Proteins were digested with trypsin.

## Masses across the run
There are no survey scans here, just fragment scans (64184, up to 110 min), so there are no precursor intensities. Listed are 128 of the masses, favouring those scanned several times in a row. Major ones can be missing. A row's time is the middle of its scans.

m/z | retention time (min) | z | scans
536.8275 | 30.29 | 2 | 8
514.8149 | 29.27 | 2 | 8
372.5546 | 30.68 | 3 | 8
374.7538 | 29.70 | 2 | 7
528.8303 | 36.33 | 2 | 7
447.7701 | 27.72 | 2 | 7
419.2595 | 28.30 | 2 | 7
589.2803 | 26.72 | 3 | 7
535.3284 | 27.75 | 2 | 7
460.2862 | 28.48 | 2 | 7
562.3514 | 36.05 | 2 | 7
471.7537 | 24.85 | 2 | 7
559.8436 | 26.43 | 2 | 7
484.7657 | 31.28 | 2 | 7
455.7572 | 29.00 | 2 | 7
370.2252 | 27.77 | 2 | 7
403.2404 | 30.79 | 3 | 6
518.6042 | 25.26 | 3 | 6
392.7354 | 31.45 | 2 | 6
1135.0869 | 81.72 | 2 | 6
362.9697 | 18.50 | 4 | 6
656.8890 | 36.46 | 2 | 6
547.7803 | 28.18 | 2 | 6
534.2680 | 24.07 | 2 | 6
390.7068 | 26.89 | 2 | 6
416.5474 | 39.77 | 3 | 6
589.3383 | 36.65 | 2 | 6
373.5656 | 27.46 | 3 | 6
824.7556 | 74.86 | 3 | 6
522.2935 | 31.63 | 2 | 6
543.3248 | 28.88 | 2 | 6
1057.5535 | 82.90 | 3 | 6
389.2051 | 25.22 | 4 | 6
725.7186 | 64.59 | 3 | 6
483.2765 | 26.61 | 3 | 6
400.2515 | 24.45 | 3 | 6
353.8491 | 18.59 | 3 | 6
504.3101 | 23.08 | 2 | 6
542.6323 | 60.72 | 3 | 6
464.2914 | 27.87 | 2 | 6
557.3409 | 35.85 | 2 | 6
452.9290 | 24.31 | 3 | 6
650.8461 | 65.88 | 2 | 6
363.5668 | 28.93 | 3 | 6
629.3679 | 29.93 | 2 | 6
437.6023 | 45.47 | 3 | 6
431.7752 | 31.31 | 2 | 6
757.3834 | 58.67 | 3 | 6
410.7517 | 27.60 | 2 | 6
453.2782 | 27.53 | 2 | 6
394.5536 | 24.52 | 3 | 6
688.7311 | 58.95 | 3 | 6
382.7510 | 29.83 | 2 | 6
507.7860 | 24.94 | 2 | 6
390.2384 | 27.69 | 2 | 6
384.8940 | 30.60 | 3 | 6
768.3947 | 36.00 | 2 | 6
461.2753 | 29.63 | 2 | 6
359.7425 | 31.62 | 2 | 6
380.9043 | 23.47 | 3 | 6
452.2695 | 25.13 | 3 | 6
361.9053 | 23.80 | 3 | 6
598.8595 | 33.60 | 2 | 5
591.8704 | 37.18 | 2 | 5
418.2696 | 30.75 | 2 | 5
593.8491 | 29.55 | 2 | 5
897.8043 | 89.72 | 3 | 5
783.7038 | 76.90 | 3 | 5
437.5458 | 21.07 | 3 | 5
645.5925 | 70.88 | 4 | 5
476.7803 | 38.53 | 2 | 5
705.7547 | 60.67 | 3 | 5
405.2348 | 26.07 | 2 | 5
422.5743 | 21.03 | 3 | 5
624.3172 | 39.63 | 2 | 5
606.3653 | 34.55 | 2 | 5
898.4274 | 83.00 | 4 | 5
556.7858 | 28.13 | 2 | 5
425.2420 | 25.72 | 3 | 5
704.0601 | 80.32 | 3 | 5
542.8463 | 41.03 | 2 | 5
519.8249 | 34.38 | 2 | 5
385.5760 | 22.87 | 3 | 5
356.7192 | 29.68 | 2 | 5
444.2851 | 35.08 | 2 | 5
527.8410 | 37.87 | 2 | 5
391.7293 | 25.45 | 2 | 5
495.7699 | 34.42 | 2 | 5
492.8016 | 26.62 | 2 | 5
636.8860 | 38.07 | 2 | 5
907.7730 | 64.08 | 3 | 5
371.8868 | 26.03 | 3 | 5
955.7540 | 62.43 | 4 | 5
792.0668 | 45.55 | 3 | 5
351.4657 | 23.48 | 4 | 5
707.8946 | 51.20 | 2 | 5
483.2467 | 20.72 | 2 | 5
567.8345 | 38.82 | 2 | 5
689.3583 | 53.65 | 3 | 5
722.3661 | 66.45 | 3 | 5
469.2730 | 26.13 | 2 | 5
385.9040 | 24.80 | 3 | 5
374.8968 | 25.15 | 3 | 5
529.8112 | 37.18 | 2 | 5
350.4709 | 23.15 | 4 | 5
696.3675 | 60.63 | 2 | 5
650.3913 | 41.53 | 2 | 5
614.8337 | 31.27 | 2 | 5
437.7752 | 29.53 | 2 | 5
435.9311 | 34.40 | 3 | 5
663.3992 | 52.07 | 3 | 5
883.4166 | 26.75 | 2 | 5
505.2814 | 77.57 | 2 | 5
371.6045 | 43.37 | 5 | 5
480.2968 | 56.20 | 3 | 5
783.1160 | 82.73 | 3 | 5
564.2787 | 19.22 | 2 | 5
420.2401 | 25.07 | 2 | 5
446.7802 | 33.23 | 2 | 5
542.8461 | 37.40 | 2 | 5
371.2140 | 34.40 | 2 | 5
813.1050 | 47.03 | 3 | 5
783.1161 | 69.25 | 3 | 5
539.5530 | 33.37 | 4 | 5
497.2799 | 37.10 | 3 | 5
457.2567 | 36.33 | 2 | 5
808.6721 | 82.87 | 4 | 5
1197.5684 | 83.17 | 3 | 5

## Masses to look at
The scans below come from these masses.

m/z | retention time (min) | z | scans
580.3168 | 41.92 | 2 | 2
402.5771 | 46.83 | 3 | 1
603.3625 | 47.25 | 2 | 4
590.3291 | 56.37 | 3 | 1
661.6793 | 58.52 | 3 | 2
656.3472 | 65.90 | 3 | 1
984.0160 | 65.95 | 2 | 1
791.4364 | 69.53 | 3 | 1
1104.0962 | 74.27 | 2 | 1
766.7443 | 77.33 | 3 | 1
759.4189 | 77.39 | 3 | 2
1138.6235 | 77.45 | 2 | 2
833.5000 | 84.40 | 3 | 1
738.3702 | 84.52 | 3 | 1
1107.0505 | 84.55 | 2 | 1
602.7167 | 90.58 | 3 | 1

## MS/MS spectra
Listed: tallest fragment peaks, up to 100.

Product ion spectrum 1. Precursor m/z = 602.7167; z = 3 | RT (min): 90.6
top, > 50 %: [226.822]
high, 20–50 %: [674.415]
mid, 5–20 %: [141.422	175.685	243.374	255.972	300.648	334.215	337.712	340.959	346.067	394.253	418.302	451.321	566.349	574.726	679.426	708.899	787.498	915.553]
Rank 1: (+304.21)-INAALQVILDK(+304.21) - 99%
Fragment assignments: 451.321 [y(1)+], 566.349 [y(2)+], 679.426 [y(3)+], 418.302 [b(1)+], 674.415 [b(4)+], 787.498 [b(5)+], 915.553 [b(6)+]

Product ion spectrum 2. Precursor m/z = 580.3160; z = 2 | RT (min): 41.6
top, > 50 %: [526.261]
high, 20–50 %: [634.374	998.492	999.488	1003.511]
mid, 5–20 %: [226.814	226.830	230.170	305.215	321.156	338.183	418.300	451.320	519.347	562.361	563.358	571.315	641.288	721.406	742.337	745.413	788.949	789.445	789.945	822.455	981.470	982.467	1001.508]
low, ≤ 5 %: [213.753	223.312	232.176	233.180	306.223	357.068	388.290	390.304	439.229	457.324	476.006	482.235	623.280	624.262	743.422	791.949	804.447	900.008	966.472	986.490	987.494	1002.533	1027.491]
Rank 1: (+304.21)-ESLSTYR - 75%
Fragment assignments: 338.183 [y(2)+], 439.229 [y(3)+], 526.261 [y(4)+], 634.374 [b(3)+], 721.406 [b(4)+], 822.455 [b(5)+], 321.156 [y(2)-NH3+], 804.447 [b(5)-H2O+], 571.315 [prec-H2O++], 305.215 [cleaved tag]

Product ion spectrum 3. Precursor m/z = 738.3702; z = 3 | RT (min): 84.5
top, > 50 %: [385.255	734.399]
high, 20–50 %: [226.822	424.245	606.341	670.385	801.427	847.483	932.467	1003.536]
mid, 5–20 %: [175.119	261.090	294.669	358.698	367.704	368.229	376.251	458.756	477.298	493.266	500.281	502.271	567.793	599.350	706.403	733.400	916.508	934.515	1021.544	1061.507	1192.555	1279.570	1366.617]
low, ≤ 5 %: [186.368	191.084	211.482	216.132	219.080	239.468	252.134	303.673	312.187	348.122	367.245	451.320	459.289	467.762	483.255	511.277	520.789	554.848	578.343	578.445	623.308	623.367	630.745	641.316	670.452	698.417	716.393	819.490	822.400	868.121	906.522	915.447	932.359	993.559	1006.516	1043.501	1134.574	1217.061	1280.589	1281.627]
Rank 1: (+304.21)-ATEQLSSMEMMAVDPLR - 99%
Fragment assignments: 175.119 [y(1)+], 385.255 [y(3)+], 500.281 [y(4)+], 599.350 [y(5)+], 670.385 [y(6)+], 801.427 [y(7)+], 932.467 [y(8)+], 1061.507 [y(9)+], 1192.555 [y(10)+], 1279.570 [y(11)+], 1366.617 [y(12)+], 376.251 [b(1)+], 477.298 [b(2)+], 606.341 [b(3)+], 734.399 [b(4)+], 847.483 [b(5)+], 934.515 [b(6)+], 1021.544 [b(7)+], 1281.627 [b(9)+], 367.245 [y(3)-H2O+], 368.229 [y(3)-NH3+], 483.255 [y(4)-NH3+], 915.447 [y(8)-NH3+], 1043.501 [y(9)-H2O+], 459.289 [b(2)-H2O+], 716.393 [b(4)-H2O+], 916.508 [b(6)-H2O+], 1003.536 [b(7)-H2O+], 1134.574 [b(8)-H2O+], 578.343 [a(3)+], 706.403 [a(4)+], 819.490 [a(5)+], 906.522 [a(6)+], 191.084 [SM-CO internal], 219.080 [SM internal], 261.090 [ME internal], 348.122 [SME internal]

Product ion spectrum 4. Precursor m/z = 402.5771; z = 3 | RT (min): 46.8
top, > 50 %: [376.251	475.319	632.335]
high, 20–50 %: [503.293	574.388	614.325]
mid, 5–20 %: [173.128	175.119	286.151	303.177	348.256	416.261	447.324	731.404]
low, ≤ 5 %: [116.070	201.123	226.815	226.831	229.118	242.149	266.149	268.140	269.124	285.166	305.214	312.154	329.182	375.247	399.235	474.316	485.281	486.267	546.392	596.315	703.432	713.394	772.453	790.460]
Rank 1: (+304.21)-AVVESIQR - 99%
Fragment assignments: 175.119 [y(1)+], 303.177 [y(2)+], 416.261 [y(3)+], 503.293 [y(4)+], 632.335 [y(5)+], 731.404 [y(6)+], 376.251 [b(1)+], 475.319 [b(2)+], 574.388 [b(3)+], 703.432 [b(4)+], 790.460 [b(5)+], 285.166 [y(2)-H2O+], 286.151 [y(2)-NH3+], 399.235 [y(3)-NH3+], 485.281 [y(4)-H2O+], 486.267 [y(4)-NH3+], 614.325 [y(5)-H2O+], 713.394 [y(6)-H2O+], 772.453 [b(5)-H2O+], 348.256 [a(1)+], 447.324 [a(2)+], 546.392 [a(3)+], 173.128 [SI-CO internal], 201.123 [SI internal], 229.118 [VE internal], 242.149 [IQ internal], 329.182 [SIQ internal], 305.214 [cleaved tag]

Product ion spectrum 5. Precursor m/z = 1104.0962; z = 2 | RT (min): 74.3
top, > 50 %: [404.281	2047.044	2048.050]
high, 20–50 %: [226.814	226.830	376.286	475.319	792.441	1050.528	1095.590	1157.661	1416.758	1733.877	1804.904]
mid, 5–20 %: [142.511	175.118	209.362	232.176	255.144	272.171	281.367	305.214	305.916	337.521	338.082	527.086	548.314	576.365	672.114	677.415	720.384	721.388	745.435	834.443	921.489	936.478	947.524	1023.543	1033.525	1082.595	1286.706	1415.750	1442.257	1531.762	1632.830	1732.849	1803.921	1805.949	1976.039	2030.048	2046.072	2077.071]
Rank 1: (+304.21)-VATTDEEPILGQTYLPR - 99%
Fragment assignments: 175.118 [y(1)+], 272.171 [y(2)+], 548.314 [y(4)+], 834.443 [y(7)+], 947.524 [y(8)+], 1157.661 [y(10)+], 1286.706 [y(11)+], 1415.750 [y(12)+], 1732.849 [y(15)+], 1803.921 [y(16)+], 404.281 [b(1)+], 475.319 [b(2)+], 576.365 [b(3)+], 677.415 [b(4)+], 792.441 [b(5)+], 921.489 [b(6)+], 1050.528 [b(7)+], 255.144 [y(2)-NH3+], 1804.904 [b(14)-H2O+], 376.286 [a(1)+], 1095.590 [prec-NH3++], 305.214 [cleaved tag]

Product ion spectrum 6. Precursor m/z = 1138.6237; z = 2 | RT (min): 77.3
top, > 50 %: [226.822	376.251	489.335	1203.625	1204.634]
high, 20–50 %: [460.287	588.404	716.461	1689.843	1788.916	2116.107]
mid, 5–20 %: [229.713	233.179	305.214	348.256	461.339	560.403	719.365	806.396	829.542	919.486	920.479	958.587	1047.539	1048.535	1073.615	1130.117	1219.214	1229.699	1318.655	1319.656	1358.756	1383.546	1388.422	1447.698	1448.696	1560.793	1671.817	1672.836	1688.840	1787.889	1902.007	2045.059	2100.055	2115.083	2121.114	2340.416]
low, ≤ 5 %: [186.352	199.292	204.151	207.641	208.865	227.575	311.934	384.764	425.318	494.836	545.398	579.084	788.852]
Rank 1: (+304.21)-AIVQLEDGVQISSGDTLAR - 99%
Fragment assignments: 460.287 [y(4)+], 719.365 [y(7)+], 806.396 [y(8)+], 919.486 [y(9)+], 1047.539 [y(10)+], 1203.625 [y(12)+], 1318.655 [y(13)+], 1447.698 [y(14)+], 1560.793 [y(15)+], 1688.840 [y(16)+], 376.251 [b(1)+], 489.335 [b(2)+], 588.404 [b(3)+], 716.461 [b(4)+], 829.542 [b(5)+], 958.587 [b(6)+], 1073.615 [b(7)+], 1229.699 [b(9)+], 1671.817 [y(16)-NH3+], 348.256 [a(1)+], 461.339 [a(2)+], 560.403 [a(3)+], 1130.117 [prec-NH3++], 305.214 [cleaved tag], 1048.535 [y(10)+ isotope], 1204.634 [y(12)+ isotope], 1319.656 [y(13)+ isotope], 1448.696 [y(14)+ isotope]

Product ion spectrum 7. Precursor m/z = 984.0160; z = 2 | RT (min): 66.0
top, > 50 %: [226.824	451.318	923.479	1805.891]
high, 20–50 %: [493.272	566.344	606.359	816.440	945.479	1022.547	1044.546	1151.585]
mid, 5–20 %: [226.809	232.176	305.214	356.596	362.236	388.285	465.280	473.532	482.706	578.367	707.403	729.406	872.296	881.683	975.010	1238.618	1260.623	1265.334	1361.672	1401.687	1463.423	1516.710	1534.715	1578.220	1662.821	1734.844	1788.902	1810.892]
Rank 1: (+304.21)-GMLTTDVESYDK(+304.21) - 99%
Fragment assignments: 451.318 [y(1)+], 566.344 [y(2)+], 729.406 [y(3)+], 816.440 [y(4)+], 945.479 [y(5)+], 1044.546 [y(6)+], 1260.623 [y(8)+], 1361.672 [y(9)+], 362.236 [b(1)+], 493.272 [b(2)+], 606.359 [b(3)+], 707.403 [b(4)+], 923.479 [b(6)+], 1022.547 [b(7)+], 1151.585 [b(8)+], 1238.618 [b(9)+], 1401.687 [b(10)+], 1516.710 [b(11)+], 465.280 [a(2)+], 578.367 [a(3)+], 975.010 [prec-H2O++], 305.214 [cleaved tag]

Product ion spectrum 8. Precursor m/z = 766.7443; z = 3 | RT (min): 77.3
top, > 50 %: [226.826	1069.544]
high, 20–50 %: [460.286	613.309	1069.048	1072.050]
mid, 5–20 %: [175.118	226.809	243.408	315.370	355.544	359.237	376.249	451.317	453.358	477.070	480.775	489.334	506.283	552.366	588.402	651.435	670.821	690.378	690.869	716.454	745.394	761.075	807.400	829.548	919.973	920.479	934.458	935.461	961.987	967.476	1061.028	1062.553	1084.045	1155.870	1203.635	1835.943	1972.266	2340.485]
Against scan 6, the neutral mass is about 21.98 Da heavier. Shared peaks include that scan's b(1)+, b(2)+, b(3)+, b(4)+, b(5)+ and y(4)+.
Rank 1: (+304.21)-AIVQLEDGVQISSGDTLAR and a sodium ion in place of a proton (+21.982 Da), position not fixed by the fragments - 90%
Fragment assignments: 175.118 [y(1)+], 359.237 [y(3)+], 460.286 [y(4)+], 613.309 [y(12)++], 670.821 [y(13)++], 961.987 [y(18)++], 376.249 [b(1)+], 489.334 [b(2)+], 588.402 [b(3)+], 716.454 [b(4)+], 829.548 [b(5)+], 761.075 [prec-NH3+++]

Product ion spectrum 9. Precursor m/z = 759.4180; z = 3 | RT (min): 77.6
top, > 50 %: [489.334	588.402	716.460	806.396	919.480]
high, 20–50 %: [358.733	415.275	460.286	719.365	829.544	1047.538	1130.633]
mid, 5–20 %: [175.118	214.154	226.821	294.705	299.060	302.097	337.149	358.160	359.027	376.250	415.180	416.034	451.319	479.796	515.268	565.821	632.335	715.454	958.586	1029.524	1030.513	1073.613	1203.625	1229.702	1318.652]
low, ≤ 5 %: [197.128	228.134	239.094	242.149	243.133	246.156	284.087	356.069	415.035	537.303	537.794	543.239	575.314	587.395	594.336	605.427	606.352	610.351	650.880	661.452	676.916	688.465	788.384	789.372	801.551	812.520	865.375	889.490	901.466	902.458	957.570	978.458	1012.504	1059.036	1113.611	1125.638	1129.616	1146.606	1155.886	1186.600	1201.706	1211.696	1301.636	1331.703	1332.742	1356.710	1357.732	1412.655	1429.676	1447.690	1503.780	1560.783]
The same neutral mass as scan 6, in a different charge state and at about the same time. Shared peaks include scan 6's y(7)+, y(8)+, y(9)+, y(10)+, y(12)+, y(13)+, y(14)+ and y(15)+.
Rank 1: (+304.21)-AIVQLEDGVQISSGDTLAR - 99%
Fragment assignments: 175.118 [y(1)+], 246.156 [y(2)+], 460.286 [y(4)+], 575.314 [y(5)+], 632.335 [y(6)+], 719.365 [y(7)+], 806.396 [y(8)+], 919.480 [y(9)+], 1047.538 [y(10)+], 1146.606 [y(11)+], 1203.625 [y(12)+], 1318.652 [y(13)+], 1447.690 [y(14)+], 1560.783 [y(15)+], 376.250 [b(1)+], 489.334 [b(2)+], 588.402 [b(3)+], 716.460 [b(4)+], 829.544 [b(5)+], 958.586 [b(6)+], 1073.613 [b(7)+], 1130.633 [b(8)+], 1229.702 [b(9)+], 788.384 [y(8)-H2O+], 789.372 [y(8)-NH3+], 901.466 [y(9)-H2O+], 902.458 [y(9)-NH3+], 1029.524 [y(10)-H2O+], 1030.513 [y(10)-NH3+], 515.268 [y(10)-H2O++], 1186.600 [y(12)-NH3+], 1301.636 [y(13)-NH3+], 1429.676 [y(14)-H2O+], 812.520 [b(5)-NH3+], 1113.611 [b(8)-NH3+], 1211.696 [b(9)-H2O+], 688.465 [a(4)+], 801.551 [a(5)+], 1201.706 [a(9)+], 214.154 [QL-CO internal], 228.134 [VQ internal], 242.149 [QL internal], 243.133 [LE internal], 284.087 [EDG-H2O internal], 302.097 [EDG internal], 358.160 [LED internal], 415.180 [LEDG internal]

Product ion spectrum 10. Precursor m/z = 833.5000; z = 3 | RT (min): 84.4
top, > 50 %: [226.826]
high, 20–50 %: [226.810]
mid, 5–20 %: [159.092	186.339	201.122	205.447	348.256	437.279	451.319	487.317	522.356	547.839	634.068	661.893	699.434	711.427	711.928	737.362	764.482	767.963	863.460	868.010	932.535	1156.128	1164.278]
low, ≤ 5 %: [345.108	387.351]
Rank 1: (+304.21)-K(+304.21)ELDVEVIEAELAK(+304.21) - 99%
Fragment assignments: 451.319 [y(1)+], 522.356 [y(2)+], 764.482 [y(4)+], 547.839 [b(4)++], 661.893 [b(6)++], 711.427 [b(7)++], 767.963 [b(8)++], 868.010 [b(10)++], 932.535 [b(11)++], 711.928 [b(7)++ isotope]

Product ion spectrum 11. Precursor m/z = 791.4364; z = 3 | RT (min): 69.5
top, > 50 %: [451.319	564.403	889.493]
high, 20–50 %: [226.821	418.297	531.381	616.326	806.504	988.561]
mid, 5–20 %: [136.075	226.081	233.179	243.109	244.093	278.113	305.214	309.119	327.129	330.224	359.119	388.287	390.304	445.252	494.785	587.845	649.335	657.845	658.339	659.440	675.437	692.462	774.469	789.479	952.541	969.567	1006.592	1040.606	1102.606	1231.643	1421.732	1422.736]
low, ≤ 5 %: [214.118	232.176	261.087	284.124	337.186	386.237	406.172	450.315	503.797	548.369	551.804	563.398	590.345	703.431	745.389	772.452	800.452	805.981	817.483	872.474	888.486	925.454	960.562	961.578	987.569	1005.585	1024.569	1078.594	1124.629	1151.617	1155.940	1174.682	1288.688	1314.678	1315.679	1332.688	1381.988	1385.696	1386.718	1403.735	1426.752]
Rank 1: (+304.21)-LIQDDVNETAYNQIK(+304.21) - 99%
Fragment assignments: 451.319 [y(1)+], 564.403 [y(2)+], 692.462 [y(3)+], 806.504 [y(4)+], 969.567 [y(5)+], 1040.606 [y(6)+], 418.297 [b(1)+], 531.381 [b(2)+], 659.440 [b(3)+], 774.469 [b(4)+], 889.493 [b(5)+], 988.561 [b(6)+], 1102.606 [b(7)+], 1231.643 [b(8)+], 1332.688 [b(9)+], 1403.735 [b(10)+], 675.437 [y(3)-NH3+], 789.479 [y(4)-NH3+], 952.541 [y(5)-NH3+], 1124.629 [y(7)-NH3+], 872.474 [b(5)-NH3+], 1314.678 [b(9)-H2O+], 390.304 [a(1)+], 960.562 [a(6)+], 214.118 [VN internal], 243.109 [NQ internal], 244.093 [QD internal], 278.113 [YN internal], 359.119 [QDD internal], 406.172 [YNQ internal], 136.075 [Imm-Y], 305.214 [cleaved tag], 1315.679 [b(9)-H2O+ isotope]

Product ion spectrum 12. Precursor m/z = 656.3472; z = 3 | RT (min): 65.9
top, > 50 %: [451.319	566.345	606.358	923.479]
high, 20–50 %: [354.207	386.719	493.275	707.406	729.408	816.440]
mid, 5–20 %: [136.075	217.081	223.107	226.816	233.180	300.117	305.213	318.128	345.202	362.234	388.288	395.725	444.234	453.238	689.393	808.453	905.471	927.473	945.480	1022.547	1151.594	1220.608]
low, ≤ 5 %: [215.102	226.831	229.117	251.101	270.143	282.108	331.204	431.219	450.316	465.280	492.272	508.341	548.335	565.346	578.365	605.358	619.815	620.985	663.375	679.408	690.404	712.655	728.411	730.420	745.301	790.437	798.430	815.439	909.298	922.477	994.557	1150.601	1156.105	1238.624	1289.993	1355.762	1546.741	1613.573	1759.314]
The same neutral mass as scan 7, in a different charge state and at about the same time. The peaks in common include that scan's b(7)+, b(8)+, b(9)+, y(1)+, y(2)+, y(3)+, y(4)+ and y(5)+.
Rank 1: (+304.21)-GMLTTDVESYDK(+304.21) - 99%
Fragment assignments: 451.319 [y(1)+], 566.345 [y(2)+], 729.408 [y(3)+], 816.440 [y(4)+], 945.480 [y(5)+], 362.234 [b(1)+], 493.275 [b(2)+], 606.358 [b(3)+], 707.406 [b(4)+], 808.453 [b(5)+], 923.479 [b(6)+], 1022.547 [b(7)+], 1151.594 [b(8)+], 1238.624 [b(9)+], 548.335 [y(2)-H2O+], 798.430 [y(4)-H2O+], 927.473 [y(5)-H2O+], 689.393 [b(4)-H2O+], 790.437 [b(5)-H2O+], 905.471 [b(6)-H2O+], 1220.608 [b(9)-H2O+], 465.280 [a(2)+], 578.365 [a(3)+], 679.408 [a(4)+], 994.557 [a(7)+], 215.102 [DV internal], 217.081 [TD internal], 223.107 [SY-CO internal], 229.117 [VE internal], 251.101 [SY internal], 300.117 [TTD-H2O internal], 318.128 [TTD internal], 136.075 [Imm-Y], 305.213 [cleaved tag]

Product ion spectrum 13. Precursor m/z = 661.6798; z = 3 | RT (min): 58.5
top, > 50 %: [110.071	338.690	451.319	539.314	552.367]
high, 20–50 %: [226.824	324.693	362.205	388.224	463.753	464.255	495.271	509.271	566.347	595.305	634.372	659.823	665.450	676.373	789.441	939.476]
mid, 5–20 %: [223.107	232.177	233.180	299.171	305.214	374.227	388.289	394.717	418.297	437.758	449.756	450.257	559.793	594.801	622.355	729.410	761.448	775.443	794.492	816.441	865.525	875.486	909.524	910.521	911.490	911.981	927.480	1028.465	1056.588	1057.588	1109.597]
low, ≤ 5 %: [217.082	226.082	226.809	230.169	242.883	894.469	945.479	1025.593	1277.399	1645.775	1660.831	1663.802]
Against scan 12, the neutral mass is about 16.00 Da heavier. Recurring here: scan 12's y(1)+, y(2)+, y(3)+, y(4)+ and y(5)+. Shifted by that mass: that scan's b(2)+ to 509.271, b(3)+ to 622.355, b(6)+ to 939.476.
Rank 1: (+304.21)-GM(+15.99)LTTDVESYDK(+304.21) - 99%
Fragment assignments: 451.319 [y(1)+], 566.347 [y(2)+], 729.410 [y(3)+], 816.441 [y(4)+], 945.479 [y(5)+], 509.271 [b(2)+], 622.355 [b(3)+], 939.476 [b(6)+], 927.480 [y(5)-H2O+], 305.214 [cleaved tag]
Another precursor seems to contribute: (+304.21)-LENQHFDEITK(+304.21), 3+, precursor 661.37. Ions: 552.367 [y(2)+], 665.450 [y(3)+], 789.441 [b(4)+], 794.492 [y(4)+], 909.524 [y(5)+], 1056.588 [y(6)+]

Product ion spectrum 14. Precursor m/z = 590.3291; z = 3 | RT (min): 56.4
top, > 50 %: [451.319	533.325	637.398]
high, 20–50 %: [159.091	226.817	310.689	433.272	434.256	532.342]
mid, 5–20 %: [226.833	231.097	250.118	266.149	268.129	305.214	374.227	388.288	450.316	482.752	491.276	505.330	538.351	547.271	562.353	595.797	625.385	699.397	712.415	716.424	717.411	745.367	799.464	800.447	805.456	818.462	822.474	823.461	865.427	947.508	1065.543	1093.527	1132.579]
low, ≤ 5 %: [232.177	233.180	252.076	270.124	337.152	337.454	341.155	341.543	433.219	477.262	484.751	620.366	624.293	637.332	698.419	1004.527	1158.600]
Rank 1: (+304.21)-Q(+0.98)VPSTEGQWK(+304.21) - 80%; alternatively (+304.21)-QVPSTEGQ(+0.98)WK(+304.21) - 10%
The site of the modification is ambiguous.
Fragment assignments, taking the likeliest candidate: 451.319 [y(1)+], 637.398 [y(2)+], 822.474 [y(4)+], 434.256 [b(1)+], 533.325 [b(2)+], 717.411 [b(4)+], 818.462 [b(5)+], 947.508 [b(6)+], 1004.527 [b(7)+], 1132.579 [b(8)+], 620.366 [y(2)-NH3+], 310.689 [y(2)-NH3++], 805.456 [y(4)-NH3+], 699.397 [b(4)-H2O+], 800.447 [b(5)-H2O+], 505.330 [a(2)+], 231.097 [TE internal], 159.091 [Imm-W], 305.214 [cleaved tag]

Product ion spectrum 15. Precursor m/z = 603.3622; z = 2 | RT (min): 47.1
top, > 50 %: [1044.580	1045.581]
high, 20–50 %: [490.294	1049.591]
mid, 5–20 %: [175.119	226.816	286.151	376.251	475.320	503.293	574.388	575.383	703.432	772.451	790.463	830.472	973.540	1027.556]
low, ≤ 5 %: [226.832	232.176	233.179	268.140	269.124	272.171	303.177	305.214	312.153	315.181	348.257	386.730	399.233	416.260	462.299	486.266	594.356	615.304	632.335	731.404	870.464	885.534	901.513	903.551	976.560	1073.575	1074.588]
Same neutral mass as scan 4, in a different charge state and at about the same time. The peaks in common include that scan's b(4)+, b(5)+, y(1)+, y(2)+, y(3)+, y(4)+, y(5)+ and y(6)+.
Rank 1: (+304.21)-AVVESIQR - 99%
Fragment assignments: 175.119 [y(1)+], 303.177 [y(2)+], 416.260 [y(3)+], 503.293 [y(4)+], 632.335 [y(5)+], 731.404 [y(6)+], 830.472 [y(7)+], 376.251 [b(1)+], 475.320 [b(2)+], 574.388 [b(3)+], 703.432 [b(4)+], 790.463 [b(5)+], 903.551 [b(6)+], 286.151 [y(2)-NH3+], 399.233 [y(3)-NH3+], 486.266 [y(4)-NH3+], 615.304 [y(5)-NH3+], 772.451 [b(5)-H2O+], 885.534 [b(6)-H2O+], 348.257 [a(1)+], 594.356 [prec-H2O++], 305.214 [cleaved tag]

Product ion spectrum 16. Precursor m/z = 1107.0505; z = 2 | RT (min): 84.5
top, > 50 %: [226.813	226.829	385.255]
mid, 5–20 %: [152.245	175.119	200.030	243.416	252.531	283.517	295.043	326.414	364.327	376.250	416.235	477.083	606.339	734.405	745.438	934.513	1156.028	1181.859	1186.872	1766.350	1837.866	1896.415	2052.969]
Same neutral mass as scan 3, at another charge and at about the same time. Recurring here: that scan's b(1)+, b(3)+, b(4)+, b(6)+, y(1)+ and y(3)+.
Rank 1: (+304.21)-ATEQLSSMEMMAVDPLR - 90%
Fragment assignments: 175.119 [y(1)+], 385.255 [y(3)+], 1837.866 [y(16)+], 376.250 [b(1)+], 606.339 [b(3)+], 734.405 [b(4)+], 934.513 [b(6)+]

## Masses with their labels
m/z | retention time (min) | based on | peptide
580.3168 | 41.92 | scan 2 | (+304.21)-ESLSTYR (uncertain)
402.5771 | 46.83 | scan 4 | (+304.21)-AVVESIQR
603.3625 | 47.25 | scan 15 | (+304.21)-AVVESIQR
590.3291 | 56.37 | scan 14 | (+304.21)-Q(+0.98)VPSTEGQWK(+304.21) (site uncertain)
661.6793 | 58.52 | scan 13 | (+304.21)-GM(+15.99)LTTDVESYDK(+304.21)
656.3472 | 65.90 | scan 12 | (+304.21)-GMLTTDVESYDK(+304.21)
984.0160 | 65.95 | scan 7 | (+304.21)-GMLTTDVESYDK(+304.21)
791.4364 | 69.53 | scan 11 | (+304.21)-LIQDDVNETAYNQIK(+304.21)
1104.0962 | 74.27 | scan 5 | (+304.21)-VATTDEEPILGQTYLPR
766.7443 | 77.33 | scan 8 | (+304.21)-AIVQLEDGVQISSGDTLAR, carrying a sodium ion in place of a proton (+21.982 Da) at an undetermined site
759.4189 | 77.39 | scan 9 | (+304.21)-AIVQLEDGVQISSGDTLAR
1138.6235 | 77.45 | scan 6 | (+304.21)-AIVQLEDGVQISSGDTLAR
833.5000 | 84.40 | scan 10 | (+304.21)-K(+304.21)ELDVEVIEAELAK(+304.21)
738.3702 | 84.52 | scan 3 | (+304.21)-ATEQLSSMEMMAVDPLR
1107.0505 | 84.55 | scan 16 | (+304.21)-ATEQLSSMEMMAVDPLR
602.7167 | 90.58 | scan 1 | (+304.21)-INAALQVILDK(+304.21)